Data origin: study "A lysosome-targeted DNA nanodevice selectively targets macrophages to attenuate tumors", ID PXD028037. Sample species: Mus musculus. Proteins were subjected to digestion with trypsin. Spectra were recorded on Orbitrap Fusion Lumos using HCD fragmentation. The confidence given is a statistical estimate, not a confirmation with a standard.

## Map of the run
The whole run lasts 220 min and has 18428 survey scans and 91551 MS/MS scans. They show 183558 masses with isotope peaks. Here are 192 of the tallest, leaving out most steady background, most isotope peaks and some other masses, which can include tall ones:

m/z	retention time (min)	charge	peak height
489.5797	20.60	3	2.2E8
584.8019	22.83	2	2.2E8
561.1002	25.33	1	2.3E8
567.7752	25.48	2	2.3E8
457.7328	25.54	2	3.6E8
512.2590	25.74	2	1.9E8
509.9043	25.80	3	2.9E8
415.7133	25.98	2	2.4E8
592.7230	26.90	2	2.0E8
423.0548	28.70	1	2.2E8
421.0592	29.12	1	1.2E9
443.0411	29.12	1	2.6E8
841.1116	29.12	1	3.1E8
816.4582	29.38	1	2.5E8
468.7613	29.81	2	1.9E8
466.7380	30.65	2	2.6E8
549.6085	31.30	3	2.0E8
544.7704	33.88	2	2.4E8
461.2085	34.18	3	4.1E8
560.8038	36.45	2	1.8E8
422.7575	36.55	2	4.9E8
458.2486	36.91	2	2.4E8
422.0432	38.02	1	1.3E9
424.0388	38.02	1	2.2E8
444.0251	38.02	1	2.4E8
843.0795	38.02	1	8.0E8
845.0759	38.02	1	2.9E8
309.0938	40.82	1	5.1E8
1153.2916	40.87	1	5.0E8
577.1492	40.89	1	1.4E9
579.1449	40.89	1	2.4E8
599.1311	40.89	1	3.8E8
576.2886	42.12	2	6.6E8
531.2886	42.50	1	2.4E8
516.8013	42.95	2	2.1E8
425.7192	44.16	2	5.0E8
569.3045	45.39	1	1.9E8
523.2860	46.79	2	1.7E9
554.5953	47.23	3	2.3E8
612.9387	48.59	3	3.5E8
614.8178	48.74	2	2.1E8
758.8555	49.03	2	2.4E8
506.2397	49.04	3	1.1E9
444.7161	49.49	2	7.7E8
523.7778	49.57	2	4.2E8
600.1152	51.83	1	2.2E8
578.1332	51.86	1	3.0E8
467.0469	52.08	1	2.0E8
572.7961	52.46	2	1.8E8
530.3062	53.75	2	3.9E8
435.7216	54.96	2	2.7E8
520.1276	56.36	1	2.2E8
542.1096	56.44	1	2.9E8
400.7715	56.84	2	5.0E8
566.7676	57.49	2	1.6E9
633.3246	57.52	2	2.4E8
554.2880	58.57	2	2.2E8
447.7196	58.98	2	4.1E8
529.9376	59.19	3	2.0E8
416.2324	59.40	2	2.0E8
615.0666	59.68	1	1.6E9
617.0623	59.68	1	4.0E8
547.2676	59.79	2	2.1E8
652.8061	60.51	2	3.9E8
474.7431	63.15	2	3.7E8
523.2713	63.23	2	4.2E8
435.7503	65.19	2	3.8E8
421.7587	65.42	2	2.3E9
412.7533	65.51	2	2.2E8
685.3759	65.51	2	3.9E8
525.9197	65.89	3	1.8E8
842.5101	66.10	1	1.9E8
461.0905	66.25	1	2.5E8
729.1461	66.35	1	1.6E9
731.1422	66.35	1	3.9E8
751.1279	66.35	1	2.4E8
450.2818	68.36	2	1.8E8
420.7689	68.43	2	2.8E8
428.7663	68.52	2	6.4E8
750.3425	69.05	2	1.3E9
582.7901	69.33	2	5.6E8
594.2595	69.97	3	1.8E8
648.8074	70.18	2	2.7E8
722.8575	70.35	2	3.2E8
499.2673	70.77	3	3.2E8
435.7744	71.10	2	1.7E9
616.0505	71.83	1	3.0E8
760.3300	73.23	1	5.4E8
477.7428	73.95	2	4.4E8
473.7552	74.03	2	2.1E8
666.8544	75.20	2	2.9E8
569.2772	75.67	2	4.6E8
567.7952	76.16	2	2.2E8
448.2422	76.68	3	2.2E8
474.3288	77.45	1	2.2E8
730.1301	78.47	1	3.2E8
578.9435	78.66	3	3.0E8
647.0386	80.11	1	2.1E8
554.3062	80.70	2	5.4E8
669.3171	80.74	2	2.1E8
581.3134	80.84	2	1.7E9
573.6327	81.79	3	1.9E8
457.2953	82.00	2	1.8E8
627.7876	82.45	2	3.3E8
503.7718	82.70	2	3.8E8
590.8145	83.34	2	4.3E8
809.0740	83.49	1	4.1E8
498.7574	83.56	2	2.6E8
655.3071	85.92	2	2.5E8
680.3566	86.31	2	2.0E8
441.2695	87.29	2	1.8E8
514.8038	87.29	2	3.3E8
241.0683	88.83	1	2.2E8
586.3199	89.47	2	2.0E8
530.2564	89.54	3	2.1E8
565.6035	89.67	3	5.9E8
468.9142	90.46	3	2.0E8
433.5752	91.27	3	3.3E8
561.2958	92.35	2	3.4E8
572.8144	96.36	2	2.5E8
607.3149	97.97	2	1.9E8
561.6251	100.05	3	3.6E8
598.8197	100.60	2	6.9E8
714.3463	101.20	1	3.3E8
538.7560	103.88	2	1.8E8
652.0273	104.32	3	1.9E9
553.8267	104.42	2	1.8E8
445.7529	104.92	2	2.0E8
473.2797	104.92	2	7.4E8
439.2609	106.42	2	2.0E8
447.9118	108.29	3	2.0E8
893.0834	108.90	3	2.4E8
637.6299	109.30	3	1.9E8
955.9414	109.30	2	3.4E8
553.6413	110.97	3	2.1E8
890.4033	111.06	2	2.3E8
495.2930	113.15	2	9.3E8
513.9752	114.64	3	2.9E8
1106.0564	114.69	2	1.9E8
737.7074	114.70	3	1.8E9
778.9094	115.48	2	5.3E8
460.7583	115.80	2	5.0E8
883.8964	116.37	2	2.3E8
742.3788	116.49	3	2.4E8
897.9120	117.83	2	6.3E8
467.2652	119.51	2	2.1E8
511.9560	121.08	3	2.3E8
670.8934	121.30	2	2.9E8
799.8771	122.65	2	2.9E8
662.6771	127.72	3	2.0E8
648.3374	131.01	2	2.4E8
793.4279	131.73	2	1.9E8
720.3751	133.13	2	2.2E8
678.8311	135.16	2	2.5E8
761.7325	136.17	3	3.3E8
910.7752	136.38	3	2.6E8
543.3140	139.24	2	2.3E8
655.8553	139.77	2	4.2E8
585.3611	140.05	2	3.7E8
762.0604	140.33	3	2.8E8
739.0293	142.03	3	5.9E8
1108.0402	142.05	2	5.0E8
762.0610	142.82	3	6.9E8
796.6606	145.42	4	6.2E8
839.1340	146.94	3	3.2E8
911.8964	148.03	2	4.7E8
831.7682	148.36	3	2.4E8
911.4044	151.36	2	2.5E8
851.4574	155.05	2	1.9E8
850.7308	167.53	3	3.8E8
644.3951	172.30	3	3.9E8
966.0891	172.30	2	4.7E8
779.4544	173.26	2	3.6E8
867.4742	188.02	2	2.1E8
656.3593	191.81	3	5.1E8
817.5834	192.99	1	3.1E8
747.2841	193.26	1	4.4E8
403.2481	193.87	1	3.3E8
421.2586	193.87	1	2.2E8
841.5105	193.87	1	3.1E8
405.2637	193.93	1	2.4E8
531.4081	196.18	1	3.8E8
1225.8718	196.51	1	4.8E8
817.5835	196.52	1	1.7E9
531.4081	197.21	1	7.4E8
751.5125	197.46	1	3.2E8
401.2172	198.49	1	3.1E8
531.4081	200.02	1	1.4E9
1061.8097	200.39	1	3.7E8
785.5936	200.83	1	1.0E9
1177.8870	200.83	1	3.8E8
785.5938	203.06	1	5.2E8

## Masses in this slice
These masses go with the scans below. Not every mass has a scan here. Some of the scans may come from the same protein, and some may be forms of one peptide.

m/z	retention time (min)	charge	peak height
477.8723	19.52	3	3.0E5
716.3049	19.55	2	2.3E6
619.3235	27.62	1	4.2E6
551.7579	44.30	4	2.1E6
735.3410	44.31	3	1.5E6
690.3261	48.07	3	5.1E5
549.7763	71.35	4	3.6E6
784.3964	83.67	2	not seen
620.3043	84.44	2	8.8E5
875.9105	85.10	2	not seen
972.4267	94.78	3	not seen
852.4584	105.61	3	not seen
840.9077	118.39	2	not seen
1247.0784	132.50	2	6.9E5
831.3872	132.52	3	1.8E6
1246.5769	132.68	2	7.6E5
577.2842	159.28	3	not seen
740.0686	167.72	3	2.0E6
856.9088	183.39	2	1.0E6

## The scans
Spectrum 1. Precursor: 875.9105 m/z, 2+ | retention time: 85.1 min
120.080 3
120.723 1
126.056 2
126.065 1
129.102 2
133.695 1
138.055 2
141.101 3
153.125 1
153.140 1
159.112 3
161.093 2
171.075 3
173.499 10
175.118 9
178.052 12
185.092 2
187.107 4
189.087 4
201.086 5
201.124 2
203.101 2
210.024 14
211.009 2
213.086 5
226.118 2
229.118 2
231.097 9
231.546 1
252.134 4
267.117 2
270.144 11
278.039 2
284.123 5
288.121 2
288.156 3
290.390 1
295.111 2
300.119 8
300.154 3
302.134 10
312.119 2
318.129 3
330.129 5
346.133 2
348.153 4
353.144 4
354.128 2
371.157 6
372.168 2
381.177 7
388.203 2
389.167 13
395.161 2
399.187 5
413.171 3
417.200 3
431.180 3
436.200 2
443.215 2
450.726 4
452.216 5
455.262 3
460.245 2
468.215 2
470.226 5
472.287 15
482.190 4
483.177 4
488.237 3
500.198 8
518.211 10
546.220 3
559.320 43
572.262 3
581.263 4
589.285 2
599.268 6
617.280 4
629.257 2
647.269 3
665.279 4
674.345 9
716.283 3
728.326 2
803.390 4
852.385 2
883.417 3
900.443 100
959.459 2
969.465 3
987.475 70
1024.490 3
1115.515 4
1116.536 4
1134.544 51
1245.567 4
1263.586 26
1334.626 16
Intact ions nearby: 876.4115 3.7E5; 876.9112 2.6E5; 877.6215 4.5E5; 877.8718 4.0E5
Putative peptide: VSTEAEFSPEDSPSIR
Estimated probability: 99%
Lower-ranked matches: none in contention
Source protein: Phosphoinositide 3-kinase adapter protein 1 (Pik3ap1, Q9EQ32)
Annotated peaks: 175.118 [y1]; 472.287 [y4]; 559.320 [y5]; 674.345 [y6]; 803.390 [y7]; 900.443 [y8]; 450.726 [y8++]; 987.475 [y9]; 1134.544 [y10]; 1263.586 [y11]; 1334.626 [y12]; 187.107 [b2]; 288.156 [b3]; 417.200 [b4]; 488.237 [b5]; 617.280 [b6]; 455.262 [y4-NH3]; 883.417 [y8-NH3]; 969.465 [y9-H2O]; 1116.536 [y10-H2O]; 1245.567 [y11-H2O]; 270.144 [b3-H2O]; 399.187 [b4-H2O]; 470.226 [b5-H2O]; 599.268 [b6-H2O]; 159.112 [a2]; 589.285 [a6]; 161.093 [internal ST-CO]; 171.075 [internal ST-H2O]; 185.092 [internal SP]; 189.087 [internal ST]; 201.086 [internal EA]; 201.124 [internal SI]; 203.101 [internal TE-CO]; 213.086 [internal TE-H2O]; 231.097 [internal TE]; 284.123 [internal TEA-H2O]; 300.119 [internal DSP]; 302.134 [internal TEA]; 312.119 [internal EAE-H2O]; 318.129 [internal STE]; 330.129 [internal EAE]; 348.153 [internal AEF]; 389.167 [internal STEA]; 431.180 [internal TEAE]; 120.080 [F immonium]

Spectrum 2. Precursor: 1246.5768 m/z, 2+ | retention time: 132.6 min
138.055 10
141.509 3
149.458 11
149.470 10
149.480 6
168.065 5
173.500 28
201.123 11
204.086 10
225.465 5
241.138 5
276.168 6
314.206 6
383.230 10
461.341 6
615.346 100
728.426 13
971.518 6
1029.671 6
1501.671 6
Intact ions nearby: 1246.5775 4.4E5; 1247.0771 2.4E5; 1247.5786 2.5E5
Putative peptide: SLLSVSSGMEGDNEDNEIPEITR
Estimated probability: 90%
Lower-ranked matches: none in contention
Source protein: Phosphoinositide 3-kinase adapter protein 1 (Pik3ap1, Q9EQ32)
Annotated peaks: 276.168 [y2]; 615.346 [y5]; 728.426 [y6]; 971.518 [y8]; 1501.671 [y13]; 201.123 [b2]; 314.206 [b3]; 383.230 [b4-H2O]

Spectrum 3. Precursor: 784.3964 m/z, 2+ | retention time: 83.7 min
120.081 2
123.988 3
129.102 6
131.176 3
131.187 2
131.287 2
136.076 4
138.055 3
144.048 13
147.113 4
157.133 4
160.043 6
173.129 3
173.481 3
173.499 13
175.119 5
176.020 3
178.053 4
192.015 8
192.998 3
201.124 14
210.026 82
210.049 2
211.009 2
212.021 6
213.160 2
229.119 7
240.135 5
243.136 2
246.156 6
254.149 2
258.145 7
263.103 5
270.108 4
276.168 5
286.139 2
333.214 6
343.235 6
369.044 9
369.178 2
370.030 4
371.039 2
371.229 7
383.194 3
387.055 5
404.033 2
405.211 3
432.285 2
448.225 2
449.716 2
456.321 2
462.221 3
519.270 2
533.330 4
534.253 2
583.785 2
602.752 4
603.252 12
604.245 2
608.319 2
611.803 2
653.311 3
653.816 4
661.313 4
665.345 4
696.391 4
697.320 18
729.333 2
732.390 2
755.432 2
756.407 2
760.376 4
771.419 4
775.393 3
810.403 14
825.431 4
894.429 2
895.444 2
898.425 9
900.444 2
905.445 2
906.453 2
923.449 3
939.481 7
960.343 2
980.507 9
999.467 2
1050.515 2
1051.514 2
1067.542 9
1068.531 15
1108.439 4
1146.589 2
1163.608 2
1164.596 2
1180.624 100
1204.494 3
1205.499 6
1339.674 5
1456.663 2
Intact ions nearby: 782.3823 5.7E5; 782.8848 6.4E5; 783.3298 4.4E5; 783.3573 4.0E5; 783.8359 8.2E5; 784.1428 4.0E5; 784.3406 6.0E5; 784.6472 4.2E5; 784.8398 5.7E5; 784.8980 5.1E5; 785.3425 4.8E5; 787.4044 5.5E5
Putative peptide: VEGTLENEYTVSVK
Estimated probability: 99%
Lower-ranked matches: none in contention
Source protein: Phosphoinositide 3-kinase adapter protein 1 (Pik3ap1, Q9EQ32)
Annotated peaks: 147.113 [y1]; 333.214 [y3]; 432.285 [y4]; 533.330 [y5]; 696.391 [y6]; 825.431 [y7]; 939.481 [y8]; 1068.531 [y9]; 1339.674 [y12]; 229.119 [b2]; 286.139 [b3]; 129.102 [y1-H2O]; 1050.515 [y9-H2O]; 1163.608 [y10-H2O]; 1164.596 [y10-NH3]; 369.178 [b4-H2O]; 201.124 [a2]; 258.145 [a3]; 775.393 [precursor-H2O++]; 136.076 [Y immonium]; 1051.514 [y9-H2O isotope]

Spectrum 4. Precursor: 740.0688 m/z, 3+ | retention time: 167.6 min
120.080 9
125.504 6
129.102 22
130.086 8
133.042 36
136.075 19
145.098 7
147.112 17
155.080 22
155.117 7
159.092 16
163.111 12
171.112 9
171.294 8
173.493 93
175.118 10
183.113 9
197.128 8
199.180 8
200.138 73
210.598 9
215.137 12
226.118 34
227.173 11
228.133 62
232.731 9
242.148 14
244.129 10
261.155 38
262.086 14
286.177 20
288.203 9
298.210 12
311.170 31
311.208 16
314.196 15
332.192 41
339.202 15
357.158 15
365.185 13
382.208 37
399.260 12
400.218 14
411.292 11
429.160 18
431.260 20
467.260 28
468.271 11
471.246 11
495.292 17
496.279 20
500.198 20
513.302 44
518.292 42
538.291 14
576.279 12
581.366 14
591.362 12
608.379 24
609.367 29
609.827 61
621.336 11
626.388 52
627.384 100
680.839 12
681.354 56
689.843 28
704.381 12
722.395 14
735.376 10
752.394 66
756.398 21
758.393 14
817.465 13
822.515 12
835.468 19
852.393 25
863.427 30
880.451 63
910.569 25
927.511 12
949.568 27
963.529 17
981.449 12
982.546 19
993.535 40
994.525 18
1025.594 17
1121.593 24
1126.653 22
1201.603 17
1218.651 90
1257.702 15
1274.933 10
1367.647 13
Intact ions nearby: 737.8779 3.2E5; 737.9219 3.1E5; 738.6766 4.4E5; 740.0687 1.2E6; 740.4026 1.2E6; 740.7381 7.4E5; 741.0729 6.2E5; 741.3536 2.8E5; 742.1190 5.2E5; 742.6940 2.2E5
Putative peptide: NLTALLLTC[+57.0215]PGALQAYSVANK
Estimated probability: 99%
Lower-ranked matches: none in contention
Source protein: Phosphoinositide 3-kinase adapter protein 1 (Pik3ap1, Q9EQ32)
Annotated peaks: 147.112 [y1]; 261.155 [y2]; 332.192 [y3]; 431.260 [y4]; 518.292 [y5]; 681.354 [y6]; 752.394 [y7]; 880.451 [y8]; 993.535 [y9]; 1121.593 [y11]; 1218.651 [y12]; 609.827 [y12++]; 689.843 [y13++]; 228.133 [b2]; 400.218 [b4]; 513.302 [b5]; 626.388 [b6]; 129.102 [y1-H2O]; 130.086 [y1-NH3]; 244.129 [y2-NH3]; 863.427 [y8-NH3]; 680.839 [y13-H2O++]; 311.170 [b3-H2O]; 382.208 [b4-H2O]; 495.292 [b5-H2O]; 496.279 [b5-NH3]; 608.379 [b6-H2O]; 822.515 [b8-H2O]; 982.546 [b9-H2O]; 200.138 [a2]; 155.080 [internal PG]; 171.112 [internal VA]; 197.128 [internal LT-H2O]; 199.180 [internal LL-CO]; 215.137 [internal LT]; 226.118 [internal PGA]; 227.173 [internal LL]; 242.148 [internal LQ]; 262.086 [internal TC[+57.0215]]; 286.177 [internal LTA]; 298.210 [internal ALL]; 339.202 [internal PGAL]; 399.260 [internal LTAL]; 411.292 [internal ALLL]; 467.260 [internal PGALQ]; 133.042 [C(cam) immonium]; 136.075 [Y immonium]

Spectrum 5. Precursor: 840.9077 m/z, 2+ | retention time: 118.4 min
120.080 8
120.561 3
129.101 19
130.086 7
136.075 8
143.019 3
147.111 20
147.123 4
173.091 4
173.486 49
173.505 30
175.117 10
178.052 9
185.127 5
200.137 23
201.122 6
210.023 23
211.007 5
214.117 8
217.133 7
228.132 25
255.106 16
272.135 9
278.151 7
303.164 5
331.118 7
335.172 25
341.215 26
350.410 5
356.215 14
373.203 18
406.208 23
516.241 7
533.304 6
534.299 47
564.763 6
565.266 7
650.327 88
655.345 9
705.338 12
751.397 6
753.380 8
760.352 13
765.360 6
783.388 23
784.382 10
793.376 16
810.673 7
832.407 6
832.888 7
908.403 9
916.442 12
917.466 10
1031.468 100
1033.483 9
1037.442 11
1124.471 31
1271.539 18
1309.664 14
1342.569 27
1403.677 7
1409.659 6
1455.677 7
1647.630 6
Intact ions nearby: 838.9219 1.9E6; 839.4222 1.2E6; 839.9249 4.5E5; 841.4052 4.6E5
Putative peptide: DRPPSSIYDPFAGMK
Estimated probability: 99%
Lower-ranked matches: none in contention
Source protein: Phosphoinositide 3-kinase adapter protein 1 (Pik3ap1, Q9EQ32)
Annotated peaks: 147.111 [y1]; 278.151 [y2]; 335.172 [y3]; 406.208 [y4]; 650.327 [y6]; 765.360 [y7]; 1409.659 [y13]; 705.338 [y13++]; 783.388 [y14++]; 272.135 [b2]; 753.380 [b7]; 916.442 [b8]; 1031.468 [b9]; 516.241 [b9++]; 564.763 [b10++]; 129.101 [y1-H2O]; 130.086 [y1-NH3]; 255.106 [b2-NH3]; 201.122 [internal SI]; 120.080 [F immonium]; 136.075 [Y immonium]; 565.266 [b10++ isotope]
Another precursor seems to contribute: NLIAFSEDGSDPYVR [z=2] - 175.117 [y1]; 228.132 [b2]; 341.215 [b3]; 534.299 [y4]; 793.376 [y7]; 908.403 [y8]; 1037.442 [y9]; 1124.471 [y10]; 1271.539 [y11]

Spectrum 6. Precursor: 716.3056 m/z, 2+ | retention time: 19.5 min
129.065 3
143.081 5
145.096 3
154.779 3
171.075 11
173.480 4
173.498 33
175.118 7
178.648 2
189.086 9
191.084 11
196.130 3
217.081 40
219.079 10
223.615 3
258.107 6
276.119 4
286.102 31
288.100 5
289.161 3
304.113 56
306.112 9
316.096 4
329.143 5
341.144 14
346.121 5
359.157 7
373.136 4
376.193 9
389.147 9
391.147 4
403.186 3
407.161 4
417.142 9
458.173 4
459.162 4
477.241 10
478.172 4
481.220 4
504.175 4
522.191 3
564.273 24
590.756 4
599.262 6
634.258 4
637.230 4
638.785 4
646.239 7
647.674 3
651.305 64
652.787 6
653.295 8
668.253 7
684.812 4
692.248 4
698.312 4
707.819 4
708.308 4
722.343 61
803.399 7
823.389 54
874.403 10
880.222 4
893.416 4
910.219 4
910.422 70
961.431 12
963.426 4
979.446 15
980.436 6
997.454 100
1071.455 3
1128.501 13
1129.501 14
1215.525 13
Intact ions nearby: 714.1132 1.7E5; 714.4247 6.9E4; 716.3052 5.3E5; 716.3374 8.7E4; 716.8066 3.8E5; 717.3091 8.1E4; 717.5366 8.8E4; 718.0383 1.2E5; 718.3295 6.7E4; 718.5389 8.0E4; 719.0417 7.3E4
Putative peptide: TDSMSSTASSTSNR
Estimated probability: 99%
Lower-ranked matches: none in contention
Source protein: Phosphoinositide 3-kinase adapter protein 1 (Pik3ap1, Q9EQ32)
Annotated peaks: 175.118 [y1]; 289.161 [y2]; 376.193 [y3]; 477.241 [y4]; 564.273 [y5]; 651.305 [y6]; 722.343 [y7]; 823.389 [y8]; 910.422 [y9]; 997.454 [y10]; 1128.501 [y11]; 1215.525 [y12]; 217.081 [b2]; 304.113 [b3]; 522.191 [b5]; 979.446 [y10-H2O]; 599.262 [y12-H2O++]; 286.102 [b3-H2O]; 417.142 [b4-H2O]; 504.175 [b5-H2O]; 692.248 [b7-H2O]; 189.086 [a2]; 276.119 [a3]; 191.084 [internal SM-CO]; 219.079 [internal SM]; 288.100 [internal SMS-H2O]; 306.112 [internal SMS]; 407.161 [internal MSST]; 1129.501 [y11 isotope]

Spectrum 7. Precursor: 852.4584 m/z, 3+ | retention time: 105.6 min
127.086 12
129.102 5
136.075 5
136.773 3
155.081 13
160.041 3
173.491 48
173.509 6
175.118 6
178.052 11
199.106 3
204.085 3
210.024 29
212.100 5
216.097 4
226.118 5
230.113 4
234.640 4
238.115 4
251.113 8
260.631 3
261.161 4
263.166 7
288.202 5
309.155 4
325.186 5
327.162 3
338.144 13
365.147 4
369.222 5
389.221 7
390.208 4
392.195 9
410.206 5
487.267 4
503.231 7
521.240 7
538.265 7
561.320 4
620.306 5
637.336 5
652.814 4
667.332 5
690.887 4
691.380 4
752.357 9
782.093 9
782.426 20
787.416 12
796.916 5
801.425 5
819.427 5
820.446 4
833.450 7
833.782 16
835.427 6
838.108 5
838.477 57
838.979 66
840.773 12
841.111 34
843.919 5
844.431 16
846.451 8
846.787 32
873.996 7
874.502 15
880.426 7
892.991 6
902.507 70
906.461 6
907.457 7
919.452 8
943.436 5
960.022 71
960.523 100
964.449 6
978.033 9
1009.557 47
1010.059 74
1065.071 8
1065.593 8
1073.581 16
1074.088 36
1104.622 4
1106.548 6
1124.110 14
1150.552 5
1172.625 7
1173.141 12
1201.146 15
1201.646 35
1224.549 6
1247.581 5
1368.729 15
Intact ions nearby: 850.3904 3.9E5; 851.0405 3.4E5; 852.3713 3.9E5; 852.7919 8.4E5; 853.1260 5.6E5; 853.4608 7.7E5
Putative peptide: GPGPTQVDGAPVVTGTPVGTLERPPR
Estimated probability: 99%
Lower-ranked matches: none in contention
Source protein: Phosphoinositide 3-kinase adapter protein 1 (Pik3ap1, Q9EQ32)
Annotated peaks: 175.118 [y1]; 369.222 [y3]; 263.166 [y4++]; 561.320 [y10++]; 690.887 [y13++]; 838.477 [y16++]; 873.996 [y17++]; 902.507 [y18++]; 960.022 [y19++]; 1009.557 [y20++]; 1073.581 [y21++]; 1124.110 [y22++]; 1172.625 [y23++]; 782.093 [y23+++]; 1201.146 [y24++]; 833.450 [y25+++]; 155.081 [b2]; 212.100 [b3]; 309.155 [b4]; 410.206 [b5]; 538.265 [b6]; 637.336 [b7]; 752.357 [b8]; 880.426 [b10]; 1104.622 [y10-NH3]; 1065.071 [y21-NH3++]; 392.195 [b5-H2O]; 521.240 [b6-NH3]; 620.306 [b7-NH3]; 127.086 [a2]; 846.451 [precursor-H2O+++]; 846.787 [precursor-NH3+++]; 226.118 [internal GAP]; 325.186 [internal GAPV]; 782.426 [y23+++ isotope]; 833.782 [y25+++ isotope]; 838.979 [y16++ isotope]; 960.523 [y19++ isotope]; 1010.059 [y20++ isotope]; 1074.088 [y21++ isotope]; 1201.646 [y24++ isotope]

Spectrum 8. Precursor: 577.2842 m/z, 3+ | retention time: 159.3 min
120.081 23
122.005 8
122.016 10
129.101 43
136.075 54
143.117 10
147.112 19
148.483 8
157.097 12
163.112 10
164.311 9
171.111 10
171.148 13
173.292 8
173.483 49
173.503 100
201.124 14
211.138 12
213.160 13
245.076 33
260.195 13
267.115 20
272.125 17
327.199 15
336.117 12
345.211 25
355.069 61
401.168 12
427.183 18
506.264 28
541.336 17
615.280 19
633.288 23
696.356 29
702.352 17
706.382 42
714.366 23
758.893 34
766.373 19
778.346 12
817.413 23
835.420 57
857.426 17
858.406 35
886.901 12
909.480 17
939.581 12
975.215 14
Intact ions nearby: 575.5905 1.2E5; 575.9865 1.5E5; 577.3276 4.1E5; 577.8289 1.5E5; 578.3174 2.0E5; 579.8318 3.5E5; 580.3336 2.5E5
Putative peptide: QFIDEYVETVDMLK
Estimated probability: 90%
Lower-ranked matches: none in contention
Source protein: Phosphoinositide 3-kinase adapter protein 1 (Pik3ap1, Q9EQ32)
Annotated peaks: 147.112 [y1]; 260.195 [y2]; 506.264 [y4]; 706.382 [y6]; 835.420 [y7]; 633.288 [b5]; 129.101 [y1-H2O]; 817.413 [y7-H2O]; 615.280 [b5-H2O]; 778.346 [b6-H2O]; 120.081 [F immonium]; 136.075 [Y immonium]

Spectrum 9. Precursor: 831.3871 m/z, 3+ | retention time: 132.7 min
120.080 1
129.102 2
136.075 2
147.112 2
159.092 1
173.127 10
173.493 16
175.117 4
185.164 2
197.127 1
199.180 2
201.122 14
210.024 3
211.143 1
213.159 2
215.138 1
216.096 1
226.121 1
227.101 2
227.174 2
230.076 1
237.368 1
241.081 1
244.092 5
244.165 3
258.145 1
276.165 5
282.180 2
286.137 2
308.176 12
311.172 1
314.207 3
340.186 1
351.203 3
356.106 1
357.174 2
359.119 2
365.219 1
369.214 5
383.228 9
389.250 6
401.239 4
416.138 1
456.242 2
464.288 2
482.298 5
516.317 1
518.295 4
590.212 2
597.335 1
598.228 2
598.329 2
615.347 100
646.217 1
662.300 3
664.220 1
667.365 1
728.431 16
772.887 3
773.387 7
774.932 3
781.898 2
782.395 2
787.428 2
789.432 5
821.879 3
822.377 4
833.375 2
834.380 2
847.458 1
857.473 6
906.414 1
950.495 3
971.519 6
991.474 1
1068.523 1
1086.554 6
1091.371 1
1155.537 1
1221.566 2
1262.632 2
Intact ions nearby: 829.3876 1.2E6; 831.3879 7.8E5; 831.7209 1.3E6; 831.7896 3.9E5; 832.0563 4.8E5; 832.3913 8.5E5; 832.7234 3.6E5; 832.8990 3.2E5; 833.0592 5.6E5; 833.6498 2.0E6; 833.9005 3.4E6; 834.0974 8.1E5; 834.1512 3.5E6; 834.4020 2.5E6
Same neutral mass as scan 2, at another charge and at about the same time. Recurring here: that scan's b2, b3, y2, y5, y6 and y8.
Putative peptide: SLLSVSSGMEGDNEDNEIPEITR
Estimated probability: 99%
Lower-ranked matches: none in contention
Source protein: Phosphoinositide 3-kinase adapter protein 1 (Pik3ap1, Q9EQ32)
Annotated peaks: 175.117 [y1]; 276.165 [y2]; 389.250 [y3]; 518.295 [y4]; 615.347 [y5]; 308.176 [y5++]; 728.431 [y6]; 857.473 [y7]; 971.519 [y8]; 1086.554 [y9]; 201.122 [b2]; 314.207 [b3]; 401.239 [b4]; 991.474 [b10]; 597.335 [y5-H2O]; 1068.523 [y9-H2O]; 383.228 [b4-H2O]; 482.298 [b5-H2O]; 173.127 [a2]; 197.127 [internal IT-H2O]; 199.180 [internal LL-CO]; 211.143 [internal IP]; 215.138 [internal IT]; 216.096 [internal NE-CO]; 227.101 [internal PE]; 227.174 [internal LL]; 230.076 [internal DN]; 244.092 [internal NE]; 340.186 [internal EIP]; 357.174 [internal NEI]; 359.119 [internal DNE]; 416.138 [internal EGDN]

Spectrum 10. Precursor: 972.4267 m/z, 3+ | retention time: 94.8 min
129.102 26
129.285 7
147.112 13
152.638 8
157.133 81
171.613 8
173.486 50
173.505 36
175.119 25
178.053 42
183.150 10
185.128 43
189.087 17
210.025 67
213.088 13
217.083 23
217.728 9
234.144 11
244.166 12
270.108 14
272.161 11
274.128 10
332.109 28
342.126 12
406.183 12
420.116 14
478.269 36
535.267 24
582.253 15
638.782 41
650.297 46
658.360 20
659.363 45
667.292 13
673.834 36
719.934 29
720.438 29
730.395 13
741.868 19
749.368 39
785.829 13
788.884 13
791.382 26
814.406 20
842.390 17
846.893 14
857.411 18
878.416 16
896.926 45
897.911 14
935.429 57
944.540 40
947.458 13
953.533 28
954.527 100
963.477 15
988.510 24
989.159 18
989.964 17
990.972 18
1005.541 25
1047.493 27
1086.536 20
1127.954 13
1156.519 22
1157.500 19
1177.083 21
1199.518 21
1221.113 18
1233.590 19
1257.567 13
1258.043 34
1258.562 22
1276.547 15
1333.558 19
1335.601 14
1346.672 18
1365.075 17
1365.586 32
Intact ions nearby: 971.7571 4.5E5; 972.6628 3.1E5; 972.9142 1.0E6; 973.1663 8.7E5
Putative peptide: AISEDSGC[+57.0215]DSVTDTEPEDERELPFSK picked at isotope +2
Estimated probability: 90%
Lower-ranked matches: none in contention
Source protein: Phosphoinositide 3-kinase adapter protein 1 (Pik3ap1, Q9EQ32)
Annotated peaks: 147.112 [y1]; 234.144 [y2]; 478.269 [y4]; 1005.541 [y8]; 1346.672 [y11]; 673.834 [y11++]; 788.884 [y13++]; 896.926 [y15++]; 989.964 [y17++]; 1047.493 [y18++]; 1199.518 [y21++]; 1365.075 [y24++]; 185.128 [b2]; 272.161 [b3]; 129.102 [y1-H2O]; 988.510 [y8-NH3]; 1258.043 [b23-H2O++]; 157.133 [a2]; 244.166 [a3]; 332.109 [internal SED]; 420.116 [internal DSGC[+57.0215]]; 1365.586 [y24++ isotope]

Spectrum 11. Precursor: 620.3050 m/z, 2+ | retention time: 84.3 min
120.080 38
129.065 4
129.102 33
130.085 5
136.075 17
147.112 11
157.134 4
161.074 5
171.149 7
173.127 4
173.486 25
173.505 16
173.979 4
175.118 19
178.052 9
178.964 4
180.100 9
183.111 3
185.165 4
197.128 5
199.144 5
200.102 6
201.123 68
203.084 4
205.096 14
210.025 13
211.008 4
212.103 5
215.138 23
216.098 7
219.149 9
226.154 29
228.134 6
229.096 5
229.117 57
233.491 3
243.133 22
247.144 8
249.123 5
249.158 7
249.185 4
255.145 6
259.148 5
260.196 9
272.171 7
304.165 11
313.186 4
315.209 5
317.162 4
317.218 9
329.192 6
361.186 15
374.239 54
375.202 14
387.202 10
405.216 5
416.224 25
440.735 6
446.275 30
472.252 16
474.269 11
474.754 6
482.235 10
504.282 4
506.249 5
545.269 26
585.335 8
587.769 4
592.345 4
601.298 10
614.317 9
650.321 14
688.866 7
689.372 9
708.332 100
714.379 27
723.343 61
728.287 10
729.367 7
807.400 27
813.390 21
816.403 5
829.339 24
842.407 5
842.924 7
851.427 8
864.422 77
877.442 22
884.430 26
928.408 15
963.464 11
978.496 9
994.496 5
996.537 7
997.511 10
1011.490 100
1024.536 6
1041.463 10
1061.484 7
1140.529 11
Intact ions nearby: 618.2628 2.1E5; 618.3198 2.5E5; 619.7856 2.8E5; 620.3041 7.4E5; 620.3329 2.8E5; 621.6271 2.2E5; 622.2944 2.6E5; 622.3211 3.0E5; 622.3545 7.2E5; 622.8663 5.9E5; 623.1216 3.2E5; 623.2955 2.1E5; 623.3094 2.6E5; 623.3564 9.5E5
Putative peptide: VEFGVYESGPR
Estimated probability: 99%
Lower-ranked matches: none in contention
Source protein: Phosphoinositide 3-kinase adapter protein 1 (Pik3ap1, Q9EQ32)
Annotated peaks: 175.118 [y1]; 272.171 [y2]; 329.192 [y3]; 416.224 [y4]; 545.269 [y5]; 708.332 [y6]; 807.400 [y7]; 864.422 [y8]; 1011.490 [y9]; 506.249 [y9++]; 1140.529 [y10]; 229.117 [b2]; 255.145 [y2-NH3]; 201.123 [a2]; 304.165 [internal FGV]; 120.080 [F immonium]; 136.075 [Y immonium]

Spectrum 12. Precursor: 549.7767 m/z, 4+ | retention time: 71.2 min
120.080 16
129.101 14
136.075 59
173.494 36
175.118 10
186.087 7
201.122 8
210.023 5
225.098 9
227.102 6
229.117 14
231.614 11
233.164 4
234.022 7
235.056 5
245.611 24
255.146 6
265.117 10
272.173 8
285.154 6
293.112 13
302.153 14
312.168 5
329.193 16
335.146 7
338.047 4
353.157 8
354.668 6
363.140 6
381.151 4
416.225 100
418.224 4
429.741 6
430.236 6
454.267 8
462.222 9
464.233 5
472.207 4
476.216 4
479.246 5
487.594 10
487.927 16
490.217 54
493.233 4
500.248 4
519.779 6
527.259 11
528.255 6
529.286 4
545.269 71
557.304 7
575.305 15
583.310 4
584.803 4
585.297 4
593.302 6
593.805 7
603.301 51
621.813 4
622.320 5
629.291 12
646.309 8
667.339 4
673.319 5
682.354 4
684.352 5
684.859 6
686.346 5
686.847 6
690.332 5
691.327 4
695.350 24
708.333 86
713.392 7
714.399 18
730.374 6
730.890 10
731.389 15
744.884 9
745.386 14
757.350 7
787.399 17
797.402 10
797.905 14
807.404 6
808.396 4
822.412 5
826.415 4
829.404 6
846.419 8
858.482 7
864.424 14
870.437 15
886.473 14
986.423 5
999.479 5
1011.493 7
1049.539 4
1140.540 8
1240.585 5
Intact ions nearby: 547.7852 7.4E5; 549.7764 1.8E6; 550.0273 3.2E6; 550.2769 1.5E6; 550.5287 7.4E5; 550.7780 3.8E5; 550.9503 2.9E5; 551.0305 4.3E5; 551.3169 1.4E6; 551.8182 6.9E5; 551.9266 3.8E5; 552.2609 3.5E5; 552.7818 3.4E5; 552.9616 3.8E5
Relative to scan 11, the neutral mass is about 956.48 Da heavier. Shared peaks include that scan's y3, y4, y5, y6, y7, y8, y9 and y10.
Putative peptide: HSQHLPEKVEFGVYESGPR
Estimated probability: 99%
Lower-ranked matches: none in contention
Source protein: Phosphoinositide 3-kinase adapter protein 1 (Pik3ap1, Q9EQ32)
Annotated peaks: 175.118 [y1]; 272.173 [y2]; 329.193 [y3]; 416.225 [y4]; 545.269 [y5]; 708.333 [y6]; 354.668 [y6++]; 807.404 [y7]; 864.424 [y8]; 1011.493 [y9]; 1140.540 [y10]; 684.352 [y12++]; 797.402 [y14++]; 225.098 [b2]; 353.157 [b3]; 490.217 [b4]; 245.611 [b4++]; 603.301 [b5]; 302.153 [b5++]; 829.404 [b7]; 479.246 [b8++]; 593.302 [b10++]; 695.350 [b12++]; 744.884 [b13++]; 826.415 [b14++]; 255.146 [y2-NH3]; 312.168 [y3-NH3]; 527.259 [y5-H2O]; 690.332 [y6-H2O]; 846.419 [y8-H2O]; 335.146 [b3-H2O]; 472.207 [b4-H2O]; 585.297 [b5-H2O]; 682.354 [b6-H2O]; 519.779 [b9-H2O++]; 686.346 [b12-H2O++]; 686.847 [b12-NH3++]; 462.222 [a4]; 575.305 [a5]; 201.122 [internal VE-CO]; 227.102 [internal PE]; 229.117 [internal VE]; 265.117 [internal YE-CO]; 293.112 [internal YE]; 454.267 [internal PEKV]; 583.310 [internal PEKVE]; 730.374 [internal PEKVEF]; 120.080 [F immonium]; 136.075 [Y immonium]; 593.805 [b10++ isotope]; 684.859 [y12++ isotope]; 745.386 [b13++ isotope]; 797.905 [y14++ isotope]

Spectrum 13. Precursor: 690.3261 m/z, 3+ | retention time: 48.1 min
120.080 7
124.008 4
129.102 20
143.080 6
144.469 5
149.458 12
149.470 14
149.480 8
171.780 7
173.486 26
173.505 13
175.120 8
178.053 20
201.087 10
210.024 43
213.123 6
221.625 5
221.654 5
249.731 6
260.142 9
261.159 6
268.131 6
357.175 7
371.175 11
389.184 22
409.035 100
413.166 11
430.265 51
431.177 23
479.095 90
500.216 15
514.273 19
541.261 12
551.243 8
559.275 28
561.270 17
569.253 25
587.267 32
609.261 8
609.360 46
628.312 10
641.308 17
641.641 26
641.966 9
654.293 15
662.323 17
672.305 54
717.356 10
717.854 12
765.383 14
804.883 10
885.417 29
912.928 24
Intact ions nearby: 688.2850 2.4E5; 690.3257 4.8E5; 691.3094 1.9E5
Putative peptide: FPSEMNAQGDKVHNPAGNR
Estimated probability: 90%
Lower-ranked matches: none in contention
Source protein: Testin (Tes, Q921W7)
Annotated peaks: 175.120 [y1]; 514.273 [y5]; 628.312 [y6]; 765.383 [y7]; 804.883 [y15++]; 912.928 [y17++]; 120.080 [F immonium]

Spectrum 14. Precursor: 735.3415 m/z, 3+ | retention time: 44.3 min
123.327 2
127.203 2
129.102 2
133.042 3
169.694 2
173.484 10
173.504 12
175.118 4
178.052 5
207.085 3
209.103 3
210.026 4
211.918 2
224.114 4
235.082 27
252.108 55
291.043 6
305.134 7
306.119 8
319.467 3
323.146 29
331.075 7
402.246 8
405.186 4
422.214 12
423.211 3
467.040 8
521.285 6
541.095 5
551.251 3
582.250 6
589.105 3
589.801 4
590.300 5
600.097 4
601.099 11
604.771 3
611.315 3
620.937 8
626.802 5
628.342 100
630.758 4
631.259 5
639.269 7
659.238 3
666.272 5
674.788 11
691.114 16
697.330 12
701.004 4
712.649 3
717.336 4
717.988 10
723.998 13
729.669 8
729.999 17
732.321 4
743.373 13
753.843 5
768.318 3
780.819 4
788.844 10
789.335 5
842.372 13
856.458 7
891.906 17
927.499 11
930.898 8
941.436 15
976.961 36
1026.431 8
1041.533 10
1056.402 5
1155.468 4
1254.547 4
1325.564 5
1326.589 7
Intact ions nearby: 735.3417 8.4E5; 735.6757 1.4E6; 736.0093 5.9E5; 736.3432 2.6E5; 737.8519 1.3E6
Putative peptide: NHAVVC[+57.0215]QGC[+57.0215]HNAIDPEVQR
Estimated probability: 99%
Lower-ranked matches: none in contention
Source protein: Testin (Tes, Q921W7)
Annotated peaks: 175.118 [y1]; 402.246 [y3]; 628.342 [y5]; 743.373 [y6]; 856.458 [y7]; 927.499 [y8]; 1041.533 [y9]; 589.801 [y10++]; 842.372 [y14++]; 891.906 [y15++]; 941.436 [y16++]; 976.961 [y17++]; 697.330 [y18+++]; 252.108 [b2]; 323.146 [b3]; 422.214 [b4]; 521.285 [b5]; 405.186 [b7++]; 1026.431 [b9]; 582.250 [b10++]; 639.269 [b11++]; 674.788 [b12++]; 788.844 [b14++]; 611.315 [y5-NH3]; 753.843 [y13-NH3++]; 235.082 [b2-NH3]; 305.134 [b3-H2O]; 306.119 [b3-NH3]; 630.758 [b11-NH3++]; 666.272 [b12-NH3++]; 224.114 [a2]; 729.669 [precursor-NH3+++]; 209.103 [internal HA]; 133.042 [C(cam) immonium]; 590.300 [y10++ isotope]; 631.259 [b11-NH3++ isotope]; 729.999 [precursor-NH3+++ isotope]

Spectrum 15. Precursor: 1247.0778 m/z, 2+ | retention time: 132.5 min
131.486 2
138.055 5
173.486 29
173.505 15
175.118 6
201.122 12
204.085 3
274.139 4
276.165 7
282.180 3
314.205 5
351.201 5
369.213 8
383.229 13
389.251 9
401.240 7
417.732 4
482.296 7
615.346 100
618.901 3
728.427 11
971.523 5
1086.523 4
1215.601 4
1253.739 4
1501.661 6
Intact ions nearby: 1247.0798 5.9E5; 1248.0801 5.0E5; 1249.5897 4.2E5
Putative peptide: SLLSVSSGMEGDNEDNEIPEITR picked at isotope +1
Estimated probability: 99%
Lower-ranked matches: none in contention
Source protein: Phosphoinositide 3-kinase adapter protein 1 (Pik3ap1, Q9EQ32)
Annotated peaks: 175.118 [y1]; 276.165 [y2]; 389.251 [y3]; 615.346 [y5]; 728.427 [y6]; 971.523 [y8]; 1086.523 [y9]; 1215.601 [y10]; 1501.661 [y13]; 201.122 [b2]; 314.205 [b3]; 401.240 [b4]; 383.229 [b4-H2O]; 482.296 [b5-H2O]; 274.139 [internal SVS]

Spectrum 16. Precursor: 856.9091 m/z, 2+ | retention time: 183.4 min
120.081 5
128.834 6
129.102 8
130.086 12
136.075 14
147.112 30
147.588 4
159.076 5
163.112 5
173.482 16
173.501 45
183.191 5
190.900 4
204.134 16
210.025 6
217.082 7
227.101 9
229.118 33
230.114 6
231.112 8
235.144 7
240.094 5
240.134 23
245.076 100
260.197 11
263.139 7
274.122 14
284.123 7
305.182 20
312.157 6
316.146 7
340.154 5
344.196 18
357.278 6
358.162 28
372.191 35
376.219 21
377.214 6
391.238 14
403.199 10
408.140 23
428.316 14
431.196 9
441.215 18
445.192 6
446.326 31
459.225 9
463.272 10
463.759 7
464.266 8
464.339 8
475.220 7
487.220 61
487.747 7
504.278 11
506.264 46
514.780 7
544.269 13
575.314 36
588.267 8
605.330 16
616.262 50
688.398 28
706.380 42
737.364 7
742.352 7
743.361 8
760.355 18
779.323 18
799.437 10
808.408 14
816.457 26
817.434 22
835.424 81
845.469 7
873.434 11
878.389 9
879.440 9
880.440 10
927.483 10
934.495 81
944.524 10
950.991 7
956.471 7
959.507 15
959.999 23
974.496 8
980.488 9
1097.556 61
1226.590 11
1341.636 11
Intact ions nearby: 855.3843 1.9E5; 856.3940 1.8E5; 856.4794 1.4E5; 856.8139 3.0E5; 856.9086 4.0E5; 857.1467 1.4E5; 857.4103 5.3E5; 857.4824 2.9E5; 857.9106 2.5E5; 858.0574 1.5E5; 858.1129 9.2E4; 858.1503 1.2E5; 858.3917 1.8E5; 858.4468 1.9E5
Compared with scan 8, this peptide measures about 17.03 Da lighter. The peaks in common include scan 8's y1, y2, y4, y6 and y7. Shifted by that mass: scan 8's b5 to 616.262.
Putative peptide: [-17.0265]-QFIDEYVETVDMLK
Estimated probability: 99%
Lower-ranked matches: none in contention
Source protein: Phosphoinositide 3-kinase adapter protein 1 (Pik3ap1, Q9EQ32)
Annotated peaks: 147.112 [y1]; 260.197 [y2]; 391.238 [y3]; 506.264 [y4]; 605.330 [y5]; 706.380 [y6]; 835.424 [y7]; 934.495 [y8]; 1097.556 [y9]; 1226.590 [y10]; 1341.636 [y11]; 372.191 [b3]; 487.220 [b4]; 616.262 [b5]; 779.323 [b6]; 878.389 [b7]; 129.102 [y1-H2O]; 130.086 [y1-NH3]; 231.112 [a2]; 344.196 [a3]; 459.225 [a4]; 588.267 [a5]; 217.082 [internal DE-CO]; 229.118 [internal ID]; 235.144 [internal YV-CO]; 245.076 [internal DE]; 263.139 [internal YV]; 358.162 [internal IDE]; 408.140 [internal DEY]; 445.192 [internal ETVD]; 120.081 [F immonium]; 136.075 [Y immonium]

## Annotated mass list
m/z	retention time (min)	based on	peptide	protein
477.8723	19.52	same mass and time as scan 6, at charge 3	TDSMSSTASSTSNR	Pik3ap1
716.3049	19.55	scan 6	TDSMSSTASSTSNR	Pik3ap1
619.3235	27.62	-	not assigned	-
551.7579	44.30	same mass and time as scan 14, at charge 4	NHAVVC[+57.0215]QGC[+57.0215]HNAIDPEVQR	Tes
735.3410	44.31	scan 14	NHAVVC[+57.0215]QGC[+57.0215]HNAIDPEVQR	Tes
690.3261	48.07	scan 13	FPSEMNAQGDKVHNPAGNR	Tes
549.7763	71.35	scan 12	HSQHLPEKVEFGVYESGPR	Pik3ap1
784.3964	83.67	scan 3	VEGTLENEYTVSVK	Pik3ap1
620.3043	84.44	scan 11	VEFGVYESGPR	Pik3ap1
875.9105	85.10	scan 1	VSTEAEFSPEDSPSIR	Pik3ap1
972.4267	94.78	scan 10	AISEDSGC[+57.0215]DSVTDTEPEDERELPFSK picked at isotope +2	Pik3ap1
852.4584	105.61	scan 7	GPGPTQVDGAPVVTGTPVGTLERPPR	Pik3ap1
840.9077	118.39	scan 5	DRPPSSIYDPFAGMK	Pik3ap1
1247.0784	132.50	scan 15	SLLSVSSGMEGDNEDNEIPEITR picked at isotope +1	Pik3ap1
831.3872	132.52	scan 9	SLLSVSSGMEGDNEDNEIPEITR	Pik3ap1
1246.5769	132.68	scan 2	SLLSVSSGMEGDNEDNEIPEITR	Pik3ap1
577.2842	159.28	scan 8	QFIDEYVETVDMLK	Pik3ap1
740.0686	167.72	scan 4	NLTALLLTC[+57.0215]PGALQAYSVANK	Pik3ap1
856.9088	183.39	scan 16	[-17.0265]-QFIDEYVETVDMLK	Pik3ap1

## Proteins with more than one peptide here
- Scans 1, 2, 3, 4, 5, 6, 7, 8, 9, 10, 11, 12, 15 and 16: 11 peptides of Phosphoinositide 3-kinase adapter protein 1 (Pik3ap1, Q9EQ32). These scans cover residues 141-166, 207-236, 351-371, 390-403, 587-601, 681-699, 716-729, 734-756 and 759-784 of its 811 residues.
- Scans 13 and 14: 2 peptides of Testin (Tes, Q921W7). These scans cover residues 194-212 and 354-372 of its 419 residues.